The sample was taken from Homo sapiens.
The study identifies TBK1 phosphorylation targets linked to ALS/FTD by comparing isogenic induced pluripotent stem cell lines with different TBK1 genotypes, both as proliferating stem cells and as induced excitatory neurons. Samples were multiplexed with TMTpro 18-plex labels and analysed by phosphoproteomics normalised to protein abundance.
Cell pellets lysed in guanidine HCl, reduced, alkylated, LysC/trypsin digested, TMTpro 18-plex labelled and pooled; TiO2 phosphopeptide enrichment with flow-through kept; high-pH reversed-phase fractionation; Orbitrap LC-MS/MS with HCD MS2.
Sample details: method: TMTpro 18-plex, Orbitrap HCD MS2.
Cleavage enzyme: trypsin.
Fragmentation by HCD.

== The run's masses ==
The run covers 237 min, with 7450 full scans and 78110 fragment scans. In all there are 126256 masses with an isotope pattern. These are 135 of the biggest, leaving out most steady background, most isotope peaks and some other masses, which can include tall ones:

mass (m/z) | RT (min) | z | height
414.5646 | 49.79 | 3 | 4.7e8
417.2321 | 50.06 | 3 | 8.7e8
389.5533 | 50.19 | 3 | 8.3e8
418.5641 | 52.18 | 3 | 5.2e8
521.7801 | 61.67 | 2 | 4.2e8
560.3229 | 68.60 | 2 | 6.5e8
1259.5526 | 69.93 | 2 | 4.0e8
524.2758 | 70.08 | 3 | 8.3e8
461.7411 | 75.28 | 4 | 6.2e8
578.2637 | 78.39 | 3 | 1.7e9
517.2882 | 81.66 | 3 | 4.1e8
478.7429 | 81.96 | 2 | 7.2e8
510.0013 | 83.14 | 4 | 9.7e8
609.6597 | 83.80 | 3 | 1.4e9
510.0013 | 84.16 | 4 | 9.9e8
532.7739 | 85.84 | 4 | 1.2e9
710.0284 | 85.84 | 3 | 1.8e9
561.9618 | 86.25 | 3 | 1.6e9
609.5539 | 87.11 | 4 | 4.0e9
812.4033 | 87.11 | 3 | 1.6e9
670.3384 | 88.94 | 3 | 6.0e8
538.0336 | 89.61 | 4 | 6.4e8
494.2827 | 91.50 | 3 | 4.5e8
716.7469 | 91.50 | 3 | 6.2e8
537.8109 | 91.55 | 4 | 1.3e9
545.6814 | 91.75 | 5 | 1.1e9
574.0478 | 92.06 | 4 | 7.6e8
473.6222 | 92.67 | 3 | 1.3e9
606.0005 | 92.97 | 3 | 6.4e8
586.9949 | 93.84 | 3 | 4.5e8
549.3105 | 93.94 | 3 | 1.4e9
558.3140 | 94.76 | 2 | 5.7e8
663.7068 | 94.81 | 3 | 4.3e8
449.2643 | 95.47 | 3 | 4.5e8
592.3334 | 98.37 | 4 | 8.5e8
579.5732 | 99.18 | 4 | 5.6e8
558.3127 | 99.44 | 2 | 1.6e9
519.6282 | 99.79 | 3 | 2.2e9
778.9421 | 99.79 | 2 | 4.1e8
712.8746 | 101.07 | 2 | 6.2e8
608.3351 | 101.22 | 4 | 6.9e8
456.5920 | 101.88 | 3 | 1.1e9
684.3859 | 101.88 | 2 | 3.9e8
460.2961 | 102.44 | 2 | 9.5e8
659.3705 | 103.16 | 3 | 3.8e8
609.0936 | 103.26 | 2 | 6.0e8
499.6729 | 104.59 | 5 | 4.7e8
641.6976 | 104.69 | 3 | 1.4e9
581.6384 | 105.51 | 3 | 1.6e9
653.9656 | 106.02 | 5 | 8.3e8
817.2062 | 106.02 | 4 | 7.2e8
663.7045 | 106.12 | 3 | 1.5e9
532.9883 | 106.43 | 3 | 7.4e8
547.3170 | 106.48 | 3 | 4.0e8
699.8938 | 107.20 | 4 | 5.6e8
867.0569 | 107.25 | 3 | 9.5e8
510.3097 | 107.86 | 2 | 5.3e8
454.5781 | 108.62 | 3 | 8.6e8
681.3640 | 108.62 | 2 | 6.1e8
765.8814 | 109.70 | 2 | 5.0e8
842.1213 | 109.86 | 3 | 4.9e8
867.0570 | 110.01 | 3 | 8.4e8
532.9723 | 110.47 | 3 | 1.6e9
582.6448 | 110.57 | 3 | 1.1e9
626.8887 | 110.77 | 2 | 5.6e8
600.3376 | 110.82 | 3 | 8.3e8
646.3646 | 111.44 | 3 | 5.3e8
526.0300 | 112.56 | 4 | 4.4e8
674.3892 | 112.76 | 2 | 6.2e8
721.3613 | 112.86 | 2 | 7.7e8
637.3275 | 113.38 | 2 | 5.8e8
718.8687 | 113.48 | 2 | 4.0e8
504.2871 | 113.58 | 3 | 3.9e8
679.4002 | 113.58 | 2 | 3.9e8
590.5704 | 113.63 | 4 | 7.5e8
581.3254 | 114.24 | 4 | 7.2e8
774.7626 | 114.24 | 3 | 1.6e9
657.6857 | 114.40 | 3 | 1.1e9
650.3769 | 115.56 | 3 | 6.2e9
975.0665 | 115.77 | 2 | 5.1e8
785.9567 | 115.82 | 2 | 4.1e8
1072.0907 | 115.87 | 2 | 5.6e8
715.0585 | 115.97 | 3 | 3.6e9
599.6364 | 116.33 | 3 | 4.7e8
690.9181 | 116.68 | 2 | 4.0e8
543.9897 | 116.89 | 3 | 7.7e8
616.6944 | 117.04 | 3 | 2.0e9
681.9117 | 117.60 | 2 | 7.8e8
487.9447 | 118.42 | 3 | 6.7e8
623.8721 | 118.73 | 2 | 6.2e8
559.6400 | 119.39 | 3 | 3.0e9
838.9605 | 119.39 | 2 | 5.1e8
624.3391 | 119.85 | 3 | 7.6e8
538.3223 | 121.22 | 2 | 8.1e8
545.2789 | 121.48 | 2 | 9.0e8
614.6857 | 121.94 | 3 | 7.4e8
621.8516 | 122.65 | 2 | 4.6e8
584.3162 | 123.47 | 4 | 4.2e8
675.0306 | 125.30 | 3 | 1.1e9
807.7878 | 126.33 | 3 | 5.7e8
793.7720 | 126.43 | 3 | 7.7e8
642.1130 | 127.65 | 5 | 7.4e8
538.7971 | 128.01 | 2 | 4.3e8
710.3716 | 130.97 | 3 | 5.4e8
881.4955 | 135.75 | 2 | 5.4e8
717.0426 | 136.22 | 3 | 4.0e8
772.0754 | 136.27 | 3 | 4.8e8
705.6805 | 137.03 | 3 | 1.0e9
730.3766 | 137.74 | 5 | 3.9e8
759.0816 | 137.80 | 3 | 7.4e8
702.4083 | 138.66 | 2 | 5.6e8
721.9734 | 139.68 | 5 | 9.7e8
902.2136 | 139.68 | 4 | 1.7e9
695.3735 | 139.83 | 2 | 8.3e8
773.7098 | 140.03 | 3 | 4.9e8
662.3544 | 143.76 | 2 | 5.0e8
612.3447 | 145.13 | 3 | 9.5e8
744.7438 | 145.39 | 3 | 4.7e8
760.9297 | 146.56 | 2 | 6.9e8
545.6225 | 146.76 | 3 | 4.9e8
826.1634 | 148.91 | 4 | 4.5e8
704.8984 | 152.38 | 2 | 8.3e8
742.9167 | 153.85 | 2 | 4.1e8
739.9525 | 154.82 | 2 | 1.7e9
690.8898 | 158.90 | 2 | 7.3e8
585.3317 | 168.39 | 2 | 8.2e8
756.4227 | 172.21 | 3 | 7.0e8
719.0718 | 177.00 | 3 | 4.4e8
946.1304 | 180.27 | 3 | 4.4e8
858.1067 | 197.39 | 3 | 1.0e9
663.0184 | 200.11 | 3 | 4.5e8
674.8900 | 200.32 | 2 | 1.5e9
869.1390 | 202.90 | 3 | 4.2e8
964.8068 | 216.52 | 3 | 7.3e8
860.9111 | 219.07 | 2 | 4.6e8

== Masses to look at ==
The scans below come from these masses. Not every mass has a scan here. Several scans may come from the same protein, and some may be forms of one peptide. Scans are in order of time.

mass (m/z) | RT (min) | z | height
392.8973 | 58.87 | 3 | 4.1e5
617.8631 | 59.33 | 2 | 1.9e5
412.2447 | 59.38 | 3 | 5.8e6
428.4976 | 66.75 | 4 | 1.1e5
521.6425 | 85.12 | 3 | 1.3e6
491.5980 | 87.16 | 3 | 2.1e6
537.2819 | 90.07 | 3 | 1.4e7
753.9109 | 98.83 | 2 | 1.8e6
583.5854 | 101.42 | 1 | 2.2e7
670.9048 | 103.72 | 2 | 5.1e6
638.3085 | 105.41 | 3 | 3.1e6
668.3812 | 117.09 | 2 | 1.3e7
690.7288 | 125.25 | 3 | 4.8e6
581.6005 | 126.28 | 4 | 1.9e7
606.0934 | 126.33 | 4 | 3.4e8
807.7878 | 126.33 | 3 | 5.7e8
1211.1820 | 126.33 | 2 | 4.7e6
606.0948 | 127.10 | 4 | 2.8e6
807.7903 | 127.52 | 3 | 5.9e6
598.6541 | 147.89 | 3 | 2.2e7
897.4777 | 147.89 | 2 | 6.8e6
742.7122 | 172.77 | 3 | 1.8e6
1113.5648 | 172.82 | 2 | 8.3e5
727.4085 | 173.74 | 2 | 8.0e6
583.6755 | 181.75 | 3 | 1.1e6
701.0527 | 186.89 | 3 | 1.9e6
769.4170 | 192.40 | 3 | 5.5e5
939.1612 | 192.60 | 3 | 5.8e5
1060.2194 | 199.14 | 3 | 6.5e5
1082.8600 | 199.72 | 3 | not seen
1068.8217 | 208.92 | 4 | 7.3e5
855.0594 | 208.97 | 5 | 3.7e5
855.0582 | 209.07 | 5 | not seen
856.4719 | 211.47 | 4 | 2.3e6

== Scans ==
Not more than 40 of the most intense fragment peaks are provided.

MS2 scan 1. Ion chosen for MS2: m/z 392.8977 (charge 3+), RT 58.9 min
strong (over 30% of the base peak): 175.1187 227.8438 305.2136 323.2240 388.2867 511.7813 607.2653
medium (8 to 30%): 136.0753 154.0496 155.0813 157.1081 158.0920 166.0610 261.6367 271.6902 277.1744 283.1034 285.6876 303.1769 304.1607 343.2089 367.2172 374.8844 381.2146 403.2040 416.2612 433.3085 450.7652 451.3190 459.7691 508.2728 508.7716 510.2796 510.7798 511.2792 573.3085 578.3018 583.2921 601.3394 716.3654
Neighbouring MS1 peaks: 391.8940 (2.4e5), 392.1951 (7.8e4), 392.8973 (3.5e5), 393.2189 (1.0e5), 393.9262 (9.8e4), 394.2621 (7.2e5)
Peak labels: y1-H2O 157.1081, y1-NH3 158.0920, y1 175.1187, y2 303.1769, whole tag 305.2136, b4 2+ 381.2146, y3 416.2612, y5 601.3394, y6 716.3654
Leading candidate: (+304.21)-RDGQLQR
Match probability: 90%
Source protein: Neuralized-like protein 4 (NEURL4, Q96JN8)

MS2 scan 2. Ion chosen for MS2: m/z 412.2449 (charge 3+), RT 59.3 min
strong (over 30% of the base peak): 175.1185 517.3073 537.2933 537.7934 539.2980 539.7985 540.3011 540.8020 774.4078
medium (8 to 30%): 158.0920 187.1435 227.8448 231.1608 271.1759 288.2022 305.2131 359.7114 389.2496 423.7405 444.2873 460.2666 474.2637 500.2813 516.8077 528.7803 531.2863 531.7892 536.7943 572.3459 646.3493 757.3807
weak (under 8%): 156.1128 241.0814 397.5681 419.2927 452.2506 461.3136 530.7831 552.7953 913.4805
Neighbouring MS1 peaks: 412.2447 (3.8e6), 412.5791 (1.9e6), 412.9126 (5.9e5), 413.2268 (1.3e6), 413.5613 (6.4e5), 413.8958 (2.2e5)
Peak labels: y1-NH3 158.0920, y1 175.1185, b1 2+ 231.1608, y2-NH3 271.1759, y2 288.2022, whole tag 305.2131, b3 2+ 359.7114, y3 389.2496, b4 2+ 423.7405, b1 461.3136, b5 2+ 474.2637, y4-NH3 500.2813, y4 517.3073, b2-NH3 572.3459, y5 646.3493, y6-NH3 757.3807, y6 774.4078
Leading candidate: (+304.21)-RQEQTLR
Match probability: 99%
Source protein: Epiplakin (EPPK1, P58107)

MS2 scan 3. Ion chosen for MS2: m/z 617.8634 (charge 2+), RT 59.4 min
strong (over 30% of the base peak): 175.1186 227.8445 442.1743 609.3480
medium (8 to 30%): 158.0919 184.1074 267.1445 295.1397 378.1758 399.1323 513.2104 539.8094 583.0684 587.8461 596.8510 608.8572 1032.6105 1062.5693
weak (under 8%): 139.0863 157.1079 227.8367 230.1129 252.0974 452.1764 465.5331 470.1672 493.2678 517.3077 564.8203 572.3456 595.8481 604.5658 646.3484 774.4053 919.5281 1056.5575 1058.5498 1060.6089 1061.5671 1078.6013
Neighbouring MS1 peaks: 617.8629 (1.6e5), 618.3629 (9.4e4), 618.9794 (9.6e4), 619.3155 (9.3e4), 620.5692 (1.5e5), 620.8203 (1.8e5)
The same neutral mass as scan 2, at another charge and at about the same time. The peaks in common include that scan's y1, y4, y5 and y6.
Peak labels: y1-H2O 157.1079, y1-NH3 158.0919, y1 175.1186, y4 517.3077, b2-NH3 572.3456, parent-H2O 2+ 608.8572, parent-NH3 2+ 609.3480, y5 646.3484, y6 774.4053, a6 1032.6105, b6 1060.6089
Leading candidate: (+304.21)-RQEQTLR
Match probability: 95%
Source protein: Epiplakin (EPPK1, P58107)

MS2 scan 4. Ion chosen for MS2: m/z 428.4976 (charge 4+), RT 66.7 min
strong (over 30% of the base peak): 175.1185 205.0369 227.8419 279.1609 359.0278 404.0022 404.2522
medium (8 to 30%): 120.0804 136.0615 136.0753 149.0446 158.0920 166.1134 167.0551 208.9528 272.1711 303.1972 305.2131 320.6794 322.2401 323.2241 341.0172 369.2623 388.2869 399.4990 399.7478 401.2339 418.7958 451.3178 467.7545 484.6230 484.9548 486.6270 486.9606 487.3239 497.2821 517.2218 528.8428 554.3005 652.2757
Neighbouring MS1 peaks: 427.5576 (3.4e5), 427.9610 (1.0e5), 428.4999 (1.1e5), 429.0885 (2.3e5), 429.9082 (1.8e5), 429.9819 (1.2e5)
Peak labels: y1-NH3 158.0920, y2 2+ 166.1134, y1 175.1185, y4 2+ 279.1609, whole tag 305.2131, y5-H3PO4 2+ 320.6794, b1 2+ 369.2623, parent-H3PO4 4+ 404.0022, parent-H3PO4 4+ 13C 404.2522, b2 2+ 418.7958, b3 2+ 487.3239, b4-H3PO4 2+ 528.8428
Leading candidate: (+304.21)-K(+304.21)VHT(+79.97)PERR
Match probability: 85%
Source protein: Zinc finger protein 584 (ZNF584, Q8IVC4)

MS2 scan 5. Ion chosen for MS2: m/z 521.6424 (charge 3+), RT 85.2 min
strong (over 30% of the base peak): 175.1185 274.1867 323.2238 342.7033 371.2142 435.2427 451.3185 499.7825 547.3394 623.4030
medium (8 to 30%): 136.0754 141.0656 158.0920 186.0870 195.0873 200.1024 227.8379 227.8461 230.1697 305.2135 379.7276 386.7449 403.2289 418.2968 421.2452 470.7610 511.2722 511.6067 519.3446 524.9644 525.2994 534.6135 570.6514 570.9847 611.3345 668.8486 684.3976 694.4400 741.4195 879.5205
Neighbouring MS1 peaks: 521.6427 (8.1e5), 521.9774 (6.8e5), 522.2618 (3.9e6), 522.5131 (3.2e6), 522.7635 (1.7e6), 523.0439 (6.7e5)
Peak labels: int(GQ-CO) 158.0920, int(GQ) 186.0870, int(HG) 195.0873, int(QA) 200.1024, whole tag 305.2135, b3 2+ 342.7033, b4 2+ 371.2142, b1 418.2968, b5 2+ 435.2427, y1 451.3185, b6 2+ 470.7610, y7-H2O 2+ 499.7825, a2 519.3446, b2 547.3394, y3 623.4030, b3 684.3976, y4 694.4400, b4 741.4195, y6 879.5205
Leading candidate: (+304.21)-LEHGQATAK(+304.21)
Match probability: 99%
Source protein: Epiplakin (EPPK1, P58107)

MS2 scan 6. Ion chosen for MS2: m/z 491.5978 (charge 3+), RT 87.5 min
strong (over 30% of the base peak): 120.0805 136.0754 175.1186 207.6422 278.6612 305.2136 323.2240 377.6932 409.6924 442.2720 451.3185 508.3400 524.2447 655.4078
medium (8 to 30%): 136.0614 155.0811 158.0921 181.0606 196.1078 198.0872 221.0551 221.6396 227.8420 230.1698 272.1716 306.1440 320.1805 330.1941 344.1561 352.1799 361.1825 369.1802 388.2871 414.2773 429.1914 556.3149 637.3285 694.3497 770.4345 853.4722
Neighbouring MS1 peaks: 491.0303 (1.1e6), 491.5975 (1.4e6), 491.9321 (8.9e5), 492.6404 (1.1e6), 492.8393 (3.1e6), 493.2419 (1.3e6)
Peak labels: imm. F 120.0805, b1 2+ 221.6396, b2 2+ 278.6612, whole tag 305.2136, b3 2+ 352.1799, b4 2+ 409.6924, a1 414.2773, b1 442.2720, y1 451.3185, y2 508.3400, b2 556.3149, y3 655.4078, y4 770.4345, y5-CH4SO 853.4722
Leading candidate: (+304.21)-HNM(+15.99)DFGK(+304.21)
Match probability: 99%
Source protein: C-Maf-inducing protein (CMIP, Q8IY22)

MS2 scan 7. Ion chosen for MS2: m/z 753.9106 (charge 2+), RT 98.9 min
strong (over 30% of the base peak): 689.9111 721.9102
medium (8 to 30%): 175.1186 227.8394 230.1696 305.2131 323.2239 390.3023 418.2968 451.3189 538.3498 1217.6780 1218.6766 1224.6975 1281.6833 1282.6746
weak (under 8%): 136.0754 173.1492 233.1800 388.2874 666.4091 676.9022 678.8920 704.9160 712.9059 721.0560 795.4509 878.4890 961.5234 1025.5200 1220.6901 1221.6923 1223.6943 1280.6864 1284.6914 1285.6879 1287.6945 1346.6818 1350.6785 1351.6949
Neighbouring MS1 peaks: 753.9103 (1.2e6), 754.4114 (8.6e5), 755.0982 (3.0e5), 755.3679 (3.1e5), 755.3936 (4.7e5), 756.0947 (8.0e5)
Peak labels: whole tag 305.2131, a1 390.3023, b1 418.2968, y1 451.3189, y2 538.3498, y3 666.4091, parent-CH4SO 2+ 721.9102, y4 795.4509, y5-CH4SO 878.4890, y6-CH4SO 1025.5200
Leading candidate: (+304.21)-LM(+15.99)M(+15.99)EQSK(+304.21)
Match probability: 90%
Source protein: A-kinase anchor protein 8-like (AKAP8L, Q9ULX6)

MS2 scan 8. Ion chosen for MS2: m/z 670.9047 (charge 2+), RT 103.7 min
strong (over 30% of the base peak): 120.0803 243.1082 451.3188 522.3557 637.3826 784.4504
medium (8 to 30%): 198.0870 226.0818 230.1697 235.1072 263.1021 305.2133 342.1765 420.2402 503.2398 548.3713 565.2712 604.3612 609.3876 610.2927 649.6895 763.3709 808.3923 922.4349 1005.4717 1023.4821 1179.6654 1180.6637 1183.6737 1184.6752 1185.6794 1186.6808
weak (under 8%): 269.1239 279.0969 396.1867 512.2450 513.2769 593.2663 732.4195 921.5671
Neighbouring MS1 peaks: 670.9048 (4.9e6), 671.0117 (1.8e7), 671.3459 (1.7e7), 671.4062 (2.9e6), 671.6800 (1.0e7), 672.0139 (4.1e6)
Peak labels: whole tag 305.2133, b1 420.2402, y1 451.3188, b3 604.3612, y3 609.3876, b4 732.4195, y6 921.5671
Leading candidate: (+304.21)-DLAQGTK(+304.21)
Match probability: 80%
Not ruled out: (+304.21)-DIAQGTK(+304.21) (confidence 5%)
Source protein: Epiplakin (EPPK1, P58107) (or a close relative)

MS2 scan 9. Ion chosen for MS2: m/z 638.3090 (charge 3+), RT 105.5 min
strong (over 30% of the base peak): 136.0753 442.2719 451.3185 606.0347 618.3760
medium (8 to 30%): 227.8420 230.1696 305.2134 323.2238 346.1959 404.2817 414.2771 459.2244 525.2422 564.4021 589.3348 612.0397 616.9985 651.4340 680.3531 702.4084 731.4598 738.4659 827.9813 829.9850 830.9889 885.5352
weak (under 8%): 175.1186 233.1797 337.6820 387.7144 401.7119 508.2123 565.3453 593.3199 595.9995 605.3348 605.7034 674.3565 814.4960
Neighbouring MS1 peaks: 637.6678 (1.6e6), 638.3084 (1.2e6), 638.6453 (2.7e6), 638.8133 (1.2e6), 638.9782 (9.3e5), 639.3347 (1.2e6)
Peak labels: imm. Y 136.0753, whole tag 305.2134, b3-H3PO4 2+ 337.6820, b4-H3PO4 2+ 401.7119, a1 414.2771, b1 442.2719, y1 451.3185, b5-H3PO4 2+ 459.2244, b5 2+ 508.2123, y2 564.4021, b2 605.3348, y3 651.4340, b3-H3PO4 674.3565, y4 738.4659
Leading candidate: (+304.21)-HYS(+79.97)QDC(+57.02)SSIK(+304.21)
Match probability: 99%
Source protein: Rho GTPase-activating protein 23 (ARHGAP23, Q9P227)

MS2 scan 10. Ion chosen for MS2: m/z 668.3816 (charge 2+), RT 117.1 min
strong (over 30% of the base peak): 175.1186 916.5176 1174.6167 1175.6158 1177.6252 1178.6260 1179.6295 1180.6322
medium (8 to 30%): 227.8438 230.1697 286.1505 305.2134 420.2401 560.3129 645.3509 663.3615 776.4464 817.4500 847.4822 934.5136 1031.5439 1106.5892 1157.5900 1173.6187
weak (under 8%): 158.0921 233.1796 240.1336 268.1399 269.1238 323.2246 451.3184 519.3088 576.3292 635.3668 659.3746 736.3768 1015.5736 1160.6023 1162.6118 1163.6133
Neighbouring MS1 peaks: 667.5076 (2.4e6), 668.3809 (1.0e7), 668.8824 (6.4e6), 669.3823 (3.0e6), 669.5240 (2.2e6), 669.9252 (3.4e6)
Peak labels: y1-NH3 158.0921, y1 175.1186, y2-NH3 286.1505, whole tag 305.2134, b1 420.2401, b2 519.3088, y5 560.3129, b3 576.3292, a4 635.3668, b4-H2O 645.3509, parent-H2O 2+ 659.3746, b4 663.3615, b5 776.4464, y8 817.4500, b6 847.4822, y9 916.5176, b7 934.5136, b8-H2O 1015.5736
Leading candidate: (+304.21)-DVGSLASVQR
Match probability: 99%
Source protein: Epiplakin (EPPK1, P58107)

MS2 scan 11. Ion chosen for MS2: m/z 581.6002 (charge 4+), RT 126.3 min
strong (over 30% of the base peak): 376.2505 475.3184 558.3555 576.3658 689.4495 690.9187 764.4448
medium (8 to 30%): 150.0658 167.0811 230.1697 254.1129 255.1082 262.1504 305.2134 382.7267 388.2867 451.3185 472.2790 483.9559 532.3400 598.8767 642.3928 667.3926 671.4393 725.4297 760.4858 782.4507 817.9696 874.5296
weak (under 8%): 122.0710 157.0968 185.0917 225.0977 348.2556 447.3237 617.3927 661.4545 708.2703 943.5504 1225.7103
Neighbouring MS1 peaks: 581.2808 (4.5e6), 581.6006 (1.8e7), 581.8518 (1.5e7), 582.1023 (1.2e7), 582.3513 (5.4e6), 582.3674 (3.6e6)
Peak labels: int(PS-CO) 157.0968, int(S(-18.01)P) 167.0811, int(PS) 185.0917, int(S(-18.01)PS) 254.1129, int(ANS(-18.01)) 255.1082, whole tag 305.2134, a1 348.2556, b1 376.2505, y4 2+ 382.7267, a2 447.3237, y1 451.3185, b2 475.3184, y8 3+ 483.9559, b3-H2O 558.3555, b3 576.3658, y5 2+ 598.8767, int(PSK(+304.21)) 617.3927, y6 2+ 642.3928, a4 661.4545, y3 667.3926, b4-H2O 671.4393, b4 689.4495, y7 2+ 690.9187, y8 2+ 725.4297, b5 760.4858, y4 764.4448, y9 2+ 782.4507, y10 2+ 817.9696, b6 874.5296, b7 943.5504
Leading candidate: (+304.21)-AVTIANS(-18.01)PSK(+304.21)PSEK(+304.21)
Match probability: 90%
Source protein: Serum response factor-binding protein 1 (SRFBP1, Q8NEF9)

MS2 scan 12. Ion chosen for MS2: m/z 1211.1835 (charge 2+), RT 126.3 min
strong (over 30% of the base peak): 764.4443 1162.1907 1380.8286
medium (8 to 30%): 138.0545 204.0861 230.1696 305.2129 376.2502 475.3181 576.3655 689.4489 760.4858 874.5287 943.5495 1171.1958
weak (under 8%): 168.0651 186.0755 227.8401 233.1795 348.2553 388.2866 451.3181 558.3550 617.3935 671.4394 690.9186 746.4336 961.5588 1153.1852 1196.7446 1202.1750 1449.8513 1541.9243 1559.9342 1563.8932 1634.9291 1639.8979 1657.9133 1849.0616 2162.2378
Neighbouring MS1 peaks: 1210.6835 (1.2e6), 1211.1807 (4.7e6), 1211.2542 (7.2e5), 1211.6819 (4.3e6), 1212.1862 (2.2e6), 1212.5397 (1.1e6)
Against scan 11, this peptide measures about 97.98 Da heavier. Recurring here: scan 11's b2, b3, b4, b5, b6, y1, y4 and y7 2+.
Peak labels: whole tag 305.2129, a1 348.2553, b1 376.2502, y1 451.3181, b2 475.3181, b3-H2O 558.3550, b3 576.3655, int(PSK(+304.21)) 617.3935, b4-H2O 671.4394, b4 689.4489, y7 2+ 690.9186, y4-H2O 746.4336, b5 760.4858, y4 764.4443, b6 874.5287, b7-H3PO4 943.5495, parent-H3PO4 2+ 1162.1907, y5 1196.7446, parent-H2O 2+ 1202.1750, y7 1380.8286, y8-H3PO4 1449.8513, b10-H3PO4 1559.9342, y9-H3PO4 1563.8932, y10-H3PO4 1634.9291, b10-H2O 1639.8979, b10 1657.9133, y12-H3PO4 1849.0616
Leading candidate: (+304.21)-AVTIANS(+79.97)PSK(+304.21)PSEK(+304.21)
Match probability: 99%
Source protein: Serum response factor-binding protein 1 (SRFBP1, Q8NEF9)

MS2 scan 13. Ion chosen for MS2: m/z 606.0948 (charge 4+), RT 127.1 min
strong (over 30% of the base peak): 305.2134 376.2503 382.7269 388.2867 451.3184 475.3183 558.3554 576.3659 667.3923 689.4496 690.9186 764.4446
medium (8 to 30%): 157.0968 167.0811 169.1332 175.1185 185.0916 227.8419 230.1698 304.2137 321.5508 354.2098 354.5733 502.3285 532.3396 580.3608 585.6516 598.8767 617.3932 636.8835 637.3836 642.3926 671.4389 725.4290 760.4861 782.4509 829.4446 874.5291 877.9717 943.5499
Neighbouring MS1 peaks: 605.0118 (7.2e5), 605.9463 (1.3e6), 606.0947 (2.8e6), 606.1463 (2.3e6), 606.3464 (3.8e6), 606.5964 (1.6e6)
Same neutral mass as scan 12, at another charge. Recurring here: that scan's b2, b3, b4, b5, b6, y1, y4 and y7 2+.
Peak labels: int(PS-CO) 157.0968, int(PS-H2O) 167.0811, int(PS) 185.0916, whole tag 305.2134, b1 376.2503, y4 2+ 382.7269, y1 451.3184, b2 475.3183, b3-H2O 558.3554, b3 576.3659, y2 580.3608, y5 2+ 598.8767, int(PSK(+304.21)) 617.3932, y6 2+ 642.3926, y3 667.3923, b4-H2O 671.4389, b4 689.4496, y7 2+ 690.9186, y8-H3PO4 2+ 725.4290, b5 760.4861, y4 764.4446, y9-H3PO4 2+ 782.4509, b6 874.5291, b7-H3PO4 943.5499
Leading candidate: (+304.21)-AVTIANS(+79.97)PSK(+304.21)PSEK(+304.21)
Match probability: 99%
Source protein: Serum response factor-binding protein 1 (SRFBP1, Q8NEF9)

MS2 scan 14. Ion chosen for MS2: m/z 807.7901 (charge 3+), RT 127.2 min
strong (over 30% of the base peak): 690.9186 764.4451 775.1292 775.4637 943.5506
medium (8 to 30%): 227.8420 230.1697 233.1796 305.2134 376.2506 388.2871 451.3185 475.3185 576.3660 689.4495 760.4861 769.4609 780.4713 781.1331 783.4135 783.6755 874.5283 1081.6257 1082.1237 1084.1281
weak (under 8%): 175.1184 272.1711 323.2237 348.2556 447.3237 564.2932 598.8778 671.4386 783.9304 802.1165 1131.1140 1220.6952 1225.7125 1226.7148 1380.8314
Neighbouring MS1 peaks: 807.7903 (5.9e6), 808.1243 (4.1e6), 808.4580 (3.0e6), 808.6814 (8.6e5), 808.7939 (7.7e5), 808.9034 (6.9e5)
Same neutral mass as scan 13, at another charge and at about the same time. Recurring here: scan 13's b3, b4, b5, b6, y1, y4, y5 2+ and y7 2+.
Peak labels: whole tag 305.2134, a1 348.2556, b1 376.2506, a2 447.3237, y1 451.3185, b2 475.3185, b3 576.3660, y5 2+ 598.8778, b4-H2O 671.4386, b4 689.4495, y7 2+ 690.9186, b5 760.4861, y4 764.4451, parent-H3PO4 3+ 775.1292, parent-H3PO4 3+ 13C 775.4637, b10-H3PO4 2+ 780.4713, parent-NH3 3+ 802.1165, b6 874.5283, b7-H3PO4 943.5506, y7 1380.8314
Leading candidate: (+304.21)-AVTIANS(+79.97)PSK(+304.21)PSEK(+304.21)
Match probability: 99%
Source protein: Serum response factor-binding protein 1 (SRFBP1, Q8NEF9)

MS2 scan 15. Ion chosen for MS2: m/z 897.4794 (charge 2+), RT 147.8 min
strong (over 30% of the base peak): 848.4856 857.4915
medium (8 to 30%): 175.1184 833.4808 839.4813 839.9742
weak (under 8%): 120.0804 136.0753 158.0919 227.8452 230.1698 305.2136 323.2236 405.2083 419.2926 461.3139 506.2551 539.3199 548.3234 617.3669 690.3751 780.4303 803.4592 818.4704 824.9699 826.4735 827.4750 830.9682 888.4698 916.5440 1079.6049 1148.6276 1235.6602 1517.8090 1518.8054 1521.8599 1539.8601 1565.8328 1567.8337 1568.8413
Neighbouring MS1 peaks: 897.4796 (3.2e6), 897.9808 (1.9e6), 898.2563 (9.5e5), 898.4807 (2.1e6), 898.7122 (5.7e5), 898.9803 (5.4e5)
Peak labels: imm. Y 136.0753, y1-NH3 158.0919, y1 175.1184, whole tag 305.2136, y3 405.2083, b1 461.3139, y4 506.2551, b7-H3PO4 2+ 539.3199, b3-H3PO4 617.3669, y6 690.3751, b4-H3PO4 780.4303, y7 803.4592, parent-H3PO4 2+ 848.4856, parent-H2O 2+ 888.4698, y8 916.5440, y9 1079.6049, y10-H3PO4 1148.6276, y11-H3PO4 1235.6602, b11-H3PO4 1521.8599
Leading candidate: (+304.21)-RSS(+79.97)YLLAITTER
Match probability: 85%
Not ruled out: (+304.21)-RS(+79.97)SYLLAITTER (confidence 10%)
Source protein: Rho GTPase-activating protein 23 (ARHGAP23, Q9P227)

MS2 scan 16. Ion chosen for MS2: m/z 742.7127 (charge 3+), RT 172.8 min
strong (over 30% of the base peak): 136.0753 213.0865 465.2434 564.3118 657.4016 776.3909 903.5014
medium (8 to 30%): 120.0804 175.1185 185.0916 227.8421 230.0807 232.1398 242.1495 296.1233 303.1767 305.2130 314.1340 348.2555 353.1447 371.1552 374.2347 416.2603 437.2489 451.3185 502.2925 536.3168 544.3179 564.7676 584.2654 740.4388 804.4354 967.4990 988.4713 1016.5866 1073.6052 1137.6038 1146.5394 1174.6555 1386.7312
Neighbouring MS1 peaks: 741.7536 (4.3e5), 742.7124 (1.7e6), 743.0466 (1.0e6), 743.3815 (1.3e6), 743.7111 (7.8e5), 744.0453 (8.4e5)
Peak labels: imm. Y 136.0753, y1 175.1185, int(PD-CO) 185.0916, int(PD) 213.0865, y2 232.1398, int(LQ) 242.1495, int(PDT-H2O) 296.1233, y3 303.1767, whole tag 305.2130, int(PDT) 314.1340, int(PDTG) 371.1552, y4 416.2603, a1 437.2489, b1 465.2434, a2 536.3168, y5 544.3179, b2 564.3118, y6 657.4016, y7-CH4SO 740.4388, b4 776.3909, y7 804.4354, y8-CH4SO 903.5014, y8 967.4990, b6 988.4713, y9-CH4SO 1016.5866, y10-CH4SO 1073.6052, y10 1137.6038, b8 1146.5394, y11-CH4SO 1174.6555, y13-CH4SO 1386.7312
Leading candidate: (+304.21)-C(+57.02)VPDPDTGLYM(+15.99)LQLAGR
Match probability: 99%
Source protein: Epiplakin (EPPK1, P58107)

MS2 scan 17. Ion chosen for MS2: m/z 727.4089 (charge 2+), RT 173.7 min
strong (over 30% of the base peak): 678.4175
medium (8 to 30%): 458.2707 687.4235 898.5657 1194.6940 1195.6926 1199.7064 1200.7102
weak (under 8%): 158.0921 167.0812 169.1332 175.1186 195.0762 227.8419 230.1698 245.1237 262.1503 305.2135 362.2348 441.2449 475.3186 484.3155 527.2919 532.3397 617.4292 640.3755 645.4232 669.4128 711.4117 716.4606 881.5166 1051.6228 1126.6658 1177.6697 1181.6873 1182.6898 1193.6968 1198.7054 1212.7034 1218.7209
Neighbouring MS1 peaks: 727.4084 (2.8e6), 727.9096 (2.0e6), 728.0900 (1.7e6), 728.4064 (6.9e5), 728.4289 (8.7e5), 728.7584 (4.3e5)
Peak labels: y1-NH3 158.0921, y1 175.1186, y2-NH3 245.1237, y2 262.1503, whole tag 305.2135, b1 362.2348, y4-NH3 441.2449, y4 458.2707, b2 475.3186, y5-H3PO4 527.2919, b3 532.3397, a4 617.4292, y6-H3PO4 640.3755, b4 645.4232, parent-H3PO4 2+ 678.4175, y7-H3PO4 711.4117, b5 716.4606, y9-H3PO4 881.5166, b7-H3PO4 898.5657
Leading candidate: (+304.21)-GLGLALS(+79.97)PVSR
Match probability: 99%
Source protein: Isoform 2 of Uncharacterized protein KIAA2013 (KIAA2013, Q8IYS2-2)

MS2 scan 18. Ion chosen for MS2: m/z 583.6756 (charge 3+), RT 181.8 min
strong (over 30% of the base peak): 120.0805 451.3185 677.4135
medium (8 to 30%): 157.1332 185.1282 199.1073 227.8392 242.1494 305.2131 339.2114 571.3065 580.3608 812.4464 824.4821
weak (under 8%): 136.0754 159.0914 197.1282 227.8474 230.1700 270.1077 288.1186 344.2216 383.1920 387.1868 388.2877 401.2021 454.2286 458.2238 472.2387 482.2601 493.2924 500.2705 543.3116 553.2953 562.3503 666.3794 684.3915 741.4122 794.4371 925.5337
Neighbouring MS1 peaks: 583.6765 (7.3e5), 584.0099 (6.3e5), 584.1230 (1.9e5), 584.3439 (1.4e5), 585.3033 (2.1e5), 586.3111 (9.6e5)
Peak labels: imm. F 120.0805, a2 157.1332, b2 185.1282, b3 242.1494, int(GTE-H2O) 270.1077, int(GTE) 288.1186, whole tag 305.2131, y3 2+ 339.2114, int(GTEV) 387.1868, int(LGTE) 401.2021, y1 451.3185, b5-H2O 454.2286, b5 472.2387, a6 543.3116, b6-H2O 553.2953, y2-H2O 562.3503, b6 571.3065, y2 580.3608, b7-H2O 666.3794, y3 677.4135, b7 684.3915, b8-H2O 794.4371, b8 812.4464, y4 824.4821, b9 925.5337
Leading candidate: ALGTEVIQLFPEK(+304.21)
Match probability: 99%
Source protein: Apoptosis-inducing factor 1, mitochondrial (AIFM1, O95831)

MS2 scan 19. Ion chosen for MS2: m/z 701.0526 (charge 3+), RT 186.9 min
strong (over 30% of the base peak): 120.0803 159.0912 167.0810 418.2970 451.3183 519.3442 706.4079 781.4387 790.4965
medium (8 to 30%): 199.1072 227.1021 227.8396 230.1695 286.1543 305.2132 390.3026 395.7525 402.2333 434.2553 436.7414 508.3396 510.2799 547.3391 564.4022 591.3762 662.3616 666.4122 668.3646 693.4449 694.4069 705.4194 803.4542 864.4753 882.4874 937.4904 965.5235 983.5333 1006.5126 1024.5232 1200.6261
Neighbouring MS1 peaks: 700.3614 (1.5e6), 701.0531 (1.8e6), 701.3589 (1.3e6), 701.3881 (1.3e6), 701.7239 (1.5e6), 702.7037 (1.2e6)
Peak labels: imm. F 120.0803, imm. W 159.0912, int(TP) 199.1072, int(PE) 227.1021, whole tag 305.2132, y4 2+ 395.7525, b1 434.2553, y1 451.3183, a2 519.3442, b2 547.3391, y2 564.4022, a3 666.4122, y3 693.4449, b3 694.4069, y4 790.4965, b5 937.4904, b6-H2O 1006.5126, b6 1024.5232
Leading candidate: (+304.21)-ELFQDSWTPELK(+304.21)
Match probability: 99%
Source protein: LisH domain-containing protein ARMC9 (ARMC9, Q7Z3E5)

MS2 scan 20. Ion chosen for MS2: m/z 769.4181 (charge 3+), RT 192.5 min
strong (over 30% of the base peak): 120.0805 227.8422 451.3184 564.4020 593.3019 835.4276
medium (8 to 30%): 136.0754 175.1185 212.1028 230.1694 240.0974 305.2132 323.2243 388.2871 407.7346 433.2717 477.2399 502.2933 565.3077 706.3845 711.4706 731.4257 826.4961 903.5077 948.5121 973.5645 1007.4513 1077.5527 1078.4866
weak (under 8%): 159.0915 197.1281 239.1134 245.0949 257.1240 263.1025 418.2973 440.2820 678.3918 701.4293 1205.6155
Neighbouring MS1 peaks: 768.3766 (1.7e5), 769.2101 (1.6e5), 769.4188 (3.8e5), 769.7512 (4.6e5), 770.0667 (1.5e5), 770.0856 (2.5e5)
Peak labels: imm. F 120.0805, int(QQ) 257.1240, int(FD) 263.1025, whole tag 305.2132, b1 433.2717, y1 451.3184, y2 564.4020, a2 565.3077, b2 593.3019, a3 678.3918, b3 706.3845, y3 711.4706, y4 826.4961, b4 835.4276, b5 948.5121, y5 973.5645, b6 1077.5527, b7 1205.6155
Leading candidate: (+304.21)-QC(+57.02)IELEQQFDFLK(+304.21)
Match probability: 99%
Source protein: Dr1-associated corepressor (DRAP1, Q14919)

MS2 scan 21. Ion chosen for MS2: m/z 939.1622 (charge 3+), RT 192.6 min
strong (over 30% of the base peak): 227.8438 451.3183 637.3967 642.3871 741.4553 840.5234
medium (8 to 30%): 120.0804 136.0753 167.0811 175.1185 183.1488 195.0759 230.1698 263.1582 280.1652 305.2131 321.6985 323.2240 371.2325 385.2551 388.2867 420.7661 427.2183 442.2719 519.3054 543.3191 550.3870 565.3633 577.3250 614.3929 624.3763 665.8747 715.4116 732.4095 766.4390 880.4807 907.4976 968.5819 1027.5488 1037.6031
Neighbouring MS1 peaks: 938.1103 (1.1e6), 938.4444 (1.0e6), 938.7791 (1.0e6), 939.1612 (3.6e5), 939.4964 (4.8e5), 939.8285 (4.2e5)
Peak labels: imm. F 120.0804, b2-H2O 2+ 263.1582, whole tag 305.2131, b3 2+ 321.6985, b4 2+ 371.2325, b5 2+ 420.7661, int(PLTD) 427.2183, b1 442.2719, y1 451.3183, b7-H3PO4 2+ 519.3054, b2 543.3191, a3 614.3929, b3-H2O 624.3763, y2 637.3967, b3 642.3871, b11-H3PO4 2+ 732.4095, b4 741.4553, y3 766.4390, b5 840.5234, y4 880.4807, b6 968.5819, y5 1027.5488, b7-H3PO4 1037.6031
Leading candidate: (+304.21)-HTVVVQS(+79.97)PLTDLNFNEWK(+304.21)
Match probability: 98%
Source protein: Rho GTPase-activating protein 23 (ARHGAP23, Q9P227)

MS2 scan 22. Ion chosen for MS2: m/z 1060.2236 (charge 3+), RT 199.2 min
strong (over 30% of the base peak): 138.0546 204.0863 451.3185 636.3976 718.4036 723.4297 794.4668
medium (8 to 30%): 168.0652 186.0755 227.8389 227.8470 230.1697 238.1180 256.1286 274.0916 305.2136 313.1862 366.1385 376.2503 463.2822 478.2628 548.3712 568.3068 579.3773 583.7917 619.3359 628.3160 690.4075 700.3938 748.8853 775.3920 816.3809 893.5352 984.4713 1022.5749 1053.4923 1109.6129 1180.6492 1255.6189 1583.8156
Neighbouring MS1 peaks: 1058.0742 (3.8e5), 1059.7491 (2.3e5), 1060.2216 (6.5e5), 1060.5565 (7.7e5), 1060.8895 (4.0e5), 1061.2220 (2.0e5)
Peak labels: int(PAS-H2O) 238.1180, int(PAS) 256.1286, whole tag 305.2136, int(LAQ) 313.1862, b1 376.2503, y1 451.3185, b2 463.2822, int(PASLAQ) 568.3068, y2 579.3773, b4-H3PO4 619.3359, y3 636.3976, b5-H3PO4 718.4036, y4 723.4297, y5 794.4668, b5 816.3809, y6 893.5352, b7 984.4713, y7 1022.5749, b8-H2O 1053.4923, y8 1109.6129, y9 1180.6492, b10 1255.6189, y13 1583.8156
Leading candidate: (+304.21)-ASSS(+79.97)VPASLAQLVTTSNASEVASGQK(+304.21)
Match probability: 55%
Not ruled out: (+304.21)-ASS(+79.97)SVPASLAQLVTTSNASEVASGQK(+304.21) (confidence 40%)
Source protein: Centrosomal protein of 120 kDa (CEP120, Q8N960)

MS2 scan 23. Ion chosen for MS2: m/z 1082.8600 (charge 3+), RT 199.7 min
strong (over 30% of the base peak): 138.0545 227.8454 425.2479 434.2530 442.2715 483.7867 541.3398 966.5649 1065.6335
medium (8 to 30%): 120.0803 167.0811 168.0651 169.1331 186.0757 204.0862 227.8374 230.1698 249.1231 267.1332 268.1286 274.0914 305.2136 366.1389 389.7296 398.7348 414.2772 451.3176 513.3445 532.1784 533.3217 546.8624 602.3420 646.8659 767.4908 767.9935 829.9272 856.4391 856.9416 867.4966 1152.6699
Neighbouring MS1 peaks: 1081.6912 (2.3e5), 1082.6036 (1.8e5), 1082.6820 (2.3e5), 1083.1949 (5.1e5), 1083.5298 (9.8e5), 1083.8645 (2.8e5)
Peak labels: imm. F 120.0803, y2-H2O 249.1231, y2 267.1332, whole tag 305.2136, b5-H2O 2+ 389.7296, b5 2+ 398.7348, a1 414.2772, b6-H2O 2+ 425.2479, b6 2+ 434.2530, b1 442.2715, b7 2+ 483.7867, a2 513.3445, b8 2+ 533.3217, b2 541.3398, b11-H2O 2+ 646.8659, b14 2+ 829.9272, b15-H2O 2+ 856.4391, b15-H2O 2+ 13C 856.9416, b6 867.4966, b7 966.5649, b8 1065.6335, b9 1152.6699
Leading candidate: (+304.21)-HVPASAVVSSAM(+15.99)NSAPVLGTSPSS(+79.97)PTFTF
Match probability: 30%
Not ruled out: (+304.21)-HVPASAVVSS(+79.97)AM(+15.99)NSAPVLGTSPSSPTFTF (confidence 25%); (+304.21)-HVPASAVVSSAM(+15.99)NSAPVLGTS(+79.97)PSSPTFTF (confidence 20%); (+304.21)-HVPASAVVSSAM(+15.99)NSAPVLGTSPS(+79.97)SPTFTF (confidence 5%)
Source protein: Rho GTPase-activating protein 23 (ARHGAP23, Q9P227), if the peptide is right

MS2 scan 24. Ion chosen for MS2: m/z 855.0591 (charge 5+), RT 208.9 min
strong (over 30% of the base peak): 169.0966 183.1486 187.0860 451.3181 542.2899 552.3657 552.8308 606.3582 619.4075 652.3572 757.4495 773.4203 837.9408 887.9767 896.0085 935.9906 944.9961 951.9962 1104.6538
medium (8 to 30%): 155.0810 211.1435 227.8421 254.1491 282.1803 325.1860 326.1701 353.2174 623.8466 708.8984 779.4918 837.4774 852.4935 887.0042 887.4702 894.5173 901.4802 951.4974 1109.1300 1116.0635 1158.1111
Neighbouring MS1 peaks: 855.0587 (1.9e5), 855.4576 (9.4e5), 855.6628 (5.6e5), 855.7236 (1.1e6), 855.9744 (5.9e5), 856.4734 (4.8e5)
Peak labels: int(PGV) 254.1491, int(PAL) 282.1803, int(APGV) 325.1860, int(PVVG) 353.2174, y1 451.3181, y7 2+ 542.2899, y3 619.4075, b8 2+ 623.8466, b9 2+ 652.3572, b10 2+ 708.8984, b11 2+ 773.4203, b12 2+ 837.9408, b13 2+ 887.4702, b13 2+ 13C 887.9767, b5 951.4974, b14 2+ 951.9962, b18 2+ 1116.0635
Leading candidate: (+304.21)-HQYFAPVVGLEEVEAEGAPGVAPALPALAPLSS(+79.97)PAK(+304.21)
Match probability: 70%
Not ruled out: (+304.21)-HQYFAPVVGLEEVEAEGAPGVAPALPALAPLS(+79.97)SPAK(+304.21) (confidence 15%)
Source protein: Vertnin (VRTN, Q9H8Y1)

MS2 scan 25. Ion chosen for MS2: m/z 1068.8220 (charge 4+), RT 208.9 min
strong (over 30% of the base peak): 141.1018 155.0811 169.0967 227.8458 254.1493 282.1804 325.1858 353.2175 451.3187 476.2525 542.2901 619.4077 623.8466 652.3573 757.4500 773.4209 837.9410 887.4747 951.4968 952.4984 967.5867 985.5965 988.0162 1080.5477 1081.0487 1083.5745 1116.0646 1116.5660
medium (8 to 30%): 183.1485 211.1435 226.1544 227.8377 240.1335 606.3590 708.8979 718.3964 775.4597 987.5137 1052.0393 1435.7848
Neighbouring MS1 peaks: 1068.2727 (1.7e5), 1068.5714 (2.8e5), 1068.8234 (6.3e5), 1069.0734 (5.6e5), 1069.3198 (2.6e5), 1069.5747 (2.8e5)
Peak labels: int(AP-CO) 141.1018, int(PG) 155.0811, int(AP) 169.0967, int(LP-CO) 183.1485, int(LP) 211.1435, int(APA) 240.1335, int(PGV) 254.1493, int(PAL) 282.1804, int(APGV) 325.1858, int(PVVG) 353.2175, y1 451.3187, b5 2+ 476.2525, y7 2+ 542.2901, y3 619.4077, b8 2+ 623.8466, b9 2+ 652.3573, b10 2+ 708.8979, y11 2+ 718.3964, b11 2+ 773.4209, y5-H3PO4 775.4597, b12 2+ 837.9410, b13 2+ 887.4747, b5 951.4968, b5 13C 952.4984, y7-H3PO4 985.5965, b15 2+ 987.5137, b15 2+ 13C 988.0162, b16 2+ 1052.0393, b17 2+ 1080.5477, b17 2+ 13C 1081.0487, y7 1083.5745, b18 2+ 1116.0646, b18 2+ 13C 1116.5660, y11 1435.7848
Leading candidate: (+304.21)-HQYFAPVVGLEEVEAEGAPGVAPALPALAPLSS(+79.97)PAK(+304.21) at M+1
Match probability: 70%
Not ruled out: (+304.21)-HQYFAPVVGLEEVEAEGAPGVAPALPALAPLS(+79.97)SPAK(+304.21) at M+1 (confidence 20%)
Source protein: Vertnin (VRTN, Q9H8Y1)

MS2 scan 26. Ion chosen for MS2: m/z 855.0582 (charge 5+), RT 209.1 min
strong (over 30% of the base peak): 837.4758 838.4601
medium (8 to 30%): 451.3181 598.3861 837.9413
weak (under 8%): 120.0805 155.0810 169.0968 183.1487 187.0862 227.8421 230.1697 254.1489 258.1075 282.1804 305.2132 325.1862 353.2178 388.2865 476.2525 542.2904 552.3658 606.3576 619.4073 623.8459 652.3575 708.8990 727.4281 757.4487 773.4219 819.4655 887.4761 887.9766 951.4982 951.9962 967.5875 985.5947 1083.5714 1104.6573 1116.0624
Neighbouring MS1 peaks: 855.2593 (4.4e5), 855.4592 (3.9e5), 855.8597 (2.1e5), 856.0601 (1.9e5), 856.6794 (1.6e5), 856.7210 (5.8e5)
Peak labels: imm. F 120.0805, int(PGV) 254.1489, int(AEG) 258.1075, int(PAL) 282.1804, whole tag 305.2132, int(APGV) 325.1862, int(PVVG) 353.2178, y1 451.3181, b5 2+ 476.2525, y7 2+ 542.2904, y3 619.4073, b8 2+ 623.8459, b9 2+ 652.3575, b10 2+ 708.8990, b11 2+ 773.4219, b12 2+ 837.9413, b13 2+ 887.4761, b13 2+ 13C 887.9766, b5 951.4982, b14 2+ 951.9962, y7-H3PO4 985.5947, y7 1083.5714, b18 2+ 1116.0624
Leading candidate: (+304.21)-HQYFAPVVGLEEVEAEGAPGVAPALPALAPLSS(+79.97)PAK(+304.21)
Match probability: 70%
Not ruled out: (+304.21)-HQYFAPVVGLEEVEAEGAPGVAPALPALAPLS(+79.97)SPAK(+304.21) (confidence 15%)
Source protein: Vertnin (VRTN, Q9H8Y1)

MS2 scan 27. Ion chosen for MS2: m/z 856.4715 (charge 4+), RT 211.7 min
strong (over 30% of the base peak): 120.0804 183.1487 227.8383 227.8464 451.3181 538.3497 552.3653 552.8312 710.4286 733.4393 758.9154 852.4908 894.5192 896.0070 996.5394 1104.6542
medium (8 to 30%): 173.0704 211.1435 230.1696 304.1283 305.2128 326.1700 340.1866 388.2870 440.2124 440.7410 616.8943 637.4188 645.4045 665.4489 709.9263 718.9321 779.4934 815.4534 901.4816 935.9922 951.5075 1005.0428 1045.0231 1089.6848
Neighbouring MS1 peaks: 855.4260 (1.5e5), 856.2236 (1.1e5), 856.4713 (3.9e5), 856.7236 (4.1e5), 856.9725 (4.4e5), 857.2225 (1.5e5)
Peak labels: whole tag 305.2128, y1 451.3181, y2 538.3497, y3 637.4188, b4 733.4393, b6 951.5075, y7 1089.6848
Leading candidate: (+304.21)-TLVDM(+15.99)ALTSPLQDDSINQAPLEIVSK(+304.21)
Match probability: 60%
Source protein: C-Maf-inducing protein (CMIP, Q8IY22), if the peptide is right

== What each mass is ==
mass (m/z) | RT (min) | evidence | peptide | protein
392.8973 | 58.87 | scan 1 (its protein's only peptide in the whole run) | (+304.21)-RDGQLQR | NEURL4 (rests on one peptide)
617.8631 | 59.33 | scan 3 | (+304.21)-RQEQTLR | EPPK1
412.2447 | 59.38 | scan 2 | (+304.21)-RQEQTLR | EPPK1
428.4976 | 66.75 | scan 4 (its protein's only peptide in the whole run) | (+304.21)-K(+304.21)VHT(+79.97)PERR | ZNF584 (rests on one peptide)
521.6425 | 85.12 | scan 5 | (+304.21)-LEHGQATAK(+304.21) | EPPK1
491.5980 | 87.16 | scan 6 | (+304.21)-HNM(+15.99)DFGK(+304.21) | CMIP
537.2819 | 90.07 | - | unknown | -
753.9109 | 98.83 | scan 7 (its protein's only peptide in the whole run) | (+304.21)-LM(+15.99)M(+15.99)EQSK(+304.21) | AKAP8L (rests on one peptide)
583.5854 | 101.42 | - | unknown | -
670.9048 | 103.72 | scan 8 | (+304.21)-DLAQGTK(+304.21) (I or L uncertain) | EPPK1 (or a close relative)
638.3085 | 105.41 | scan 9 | (+304.21)-HYS(+79.97)QDC(+57.02)SSIK(+304.21) | ARHGAP23
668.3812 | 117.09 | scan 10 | (+304.21)-DVGSLASVQR | EPPK1
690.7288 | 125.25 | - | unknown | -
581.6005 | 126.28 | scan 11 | (+304.21)-AVTIANS(-18.01)PSK(+304.21)PSEK(+304.21) | SRFBP1
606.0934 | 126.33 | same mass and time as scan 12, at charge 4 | (+304.21)-AVTIANS(+79.97)PSK(+304.21)PSEK(+304.21) | SRFBP1
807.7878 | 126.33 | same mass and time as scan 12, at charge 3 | (+304.21)-AVTIANS(+79.97)PSK(+304.21)PSEK(+304.21) | SRFBP1
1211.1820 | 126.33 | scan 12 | (+304.21)-AVTIANS(+79.97)PSK(+304.21)PSEK(+304.21) | SRFBP1
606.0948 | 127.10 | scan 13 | (+304.21)-AVTIANS(+79.97)PSK(+304.21)PSEK(+304.21) | SRFBP1
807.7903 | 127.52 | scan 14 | (+304.21)-AVTIANS(+79.97)PSK(+304.21)PSEK(+304.21) | SRFBP1
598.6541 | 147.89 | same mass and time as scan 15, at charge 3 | (+304.21)-RSS(+79.97)YLLAITTER (site uncertain) | ARHGAP23
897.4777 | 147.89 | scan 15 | (+304.21)-RSS(+79.97)YLLAITTER (site uncertain) | ARHGAP23
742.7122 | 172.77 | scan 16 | (+304.21)-C(+57.02)VPDPDTGLYM(+15.99)LQLAGR | EPPK1
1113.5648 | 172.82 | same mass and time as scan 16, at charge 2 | (+304.21)-C(+57.02)VPDPDTGLYM(+15.99)LQLAGR | EPPK1
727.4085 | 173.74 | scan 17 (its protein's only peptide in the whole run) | (+304.21)-GLGLALS(+79.97)PVSR | Isoform 2 of Uncharacterized protein KIAA2013 (Q8IYS2-2) (rests on one peptide)
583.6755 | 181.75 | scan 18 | ALGTEVIQLFPEK(+304.21) | AIFM1
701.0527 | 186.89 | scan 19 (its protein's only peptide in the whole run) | (+304.21)-ELFQDSWTPELK(+304.21) | ARMC9 (rests on one peptide)
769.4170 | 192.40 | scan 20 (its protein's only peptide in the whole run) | (+304.21)-QC(+57.02)IELEQQFDFLK(+304.21) | DRAP1 (rests on one peptide)
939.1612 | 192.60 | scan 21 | (+304.21)-HTVVVQS(+79.97)PLTDLNFNEWK(+304.21) | ARHGAP23
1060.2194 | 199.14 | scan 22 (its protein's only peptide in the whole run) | (+304.21)-ASSS(+79.97)VPASLAQLVTTSNASEVASGQK(+304.21) (site uncertain) | CEP120 (rests on one peptide)
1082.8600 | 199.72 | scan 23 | (+304.21)-HVPASAVVSSAM(+15.99)NSAPVLGTSPSS(+79.97)PTFTF (only a guess) | ARHGAP23, if the peptide is right
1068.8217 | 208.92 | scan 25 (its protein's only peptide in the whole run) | (+304.21)-HQYFAPVVGLEEVEAEGAPGVAPALPALAPLSS(+79.97)PAK(+304.21) at M+1 (site uncertain) | VRTN (rests on one peptide)
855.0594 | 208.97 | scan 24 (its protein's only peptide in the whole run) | (+304.21)-HQYFAPVVGLEEVEAEGAPGVAPALPALAPLSS(+79.97)PAK(+304.21) (site uncertain) | VRTN (rests on one peptide)
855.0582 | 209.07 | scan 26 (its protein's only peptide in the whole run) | (+304.21)-HQYFAPVVGLEEVEAEGAPGVAPALPALAPLSS(+79.97)PAK(+304.21) (site uncertain) | VRTN (rests on one peptide)
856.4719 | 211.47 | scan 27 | (+304.21)-TLVDM(+15.99)ALTSPLQDDSINQAPLEIVSK(+304.21) (uncertain) | CMIP, if the peptide is right

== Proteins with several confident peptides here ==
- Scans 2, 3, 5, 8, 10 and 16: 5 peptides of Epiplakin (EPPK1, P58107). These scans cover residues 586-604, 2404-2420, 2635-2641 and 2735-2741 of its 5088 residues. 1 of the peptides could also come from a close relative.
- Scans 9, 15 and 21: 3 peptides of Rho GTPase-activating protein 23 (ARHGAP23, Q9P227). These scans cover residues 596-605, 609-620 and 1406-1423 of its 1491 residues. Scan 23 may belong here too.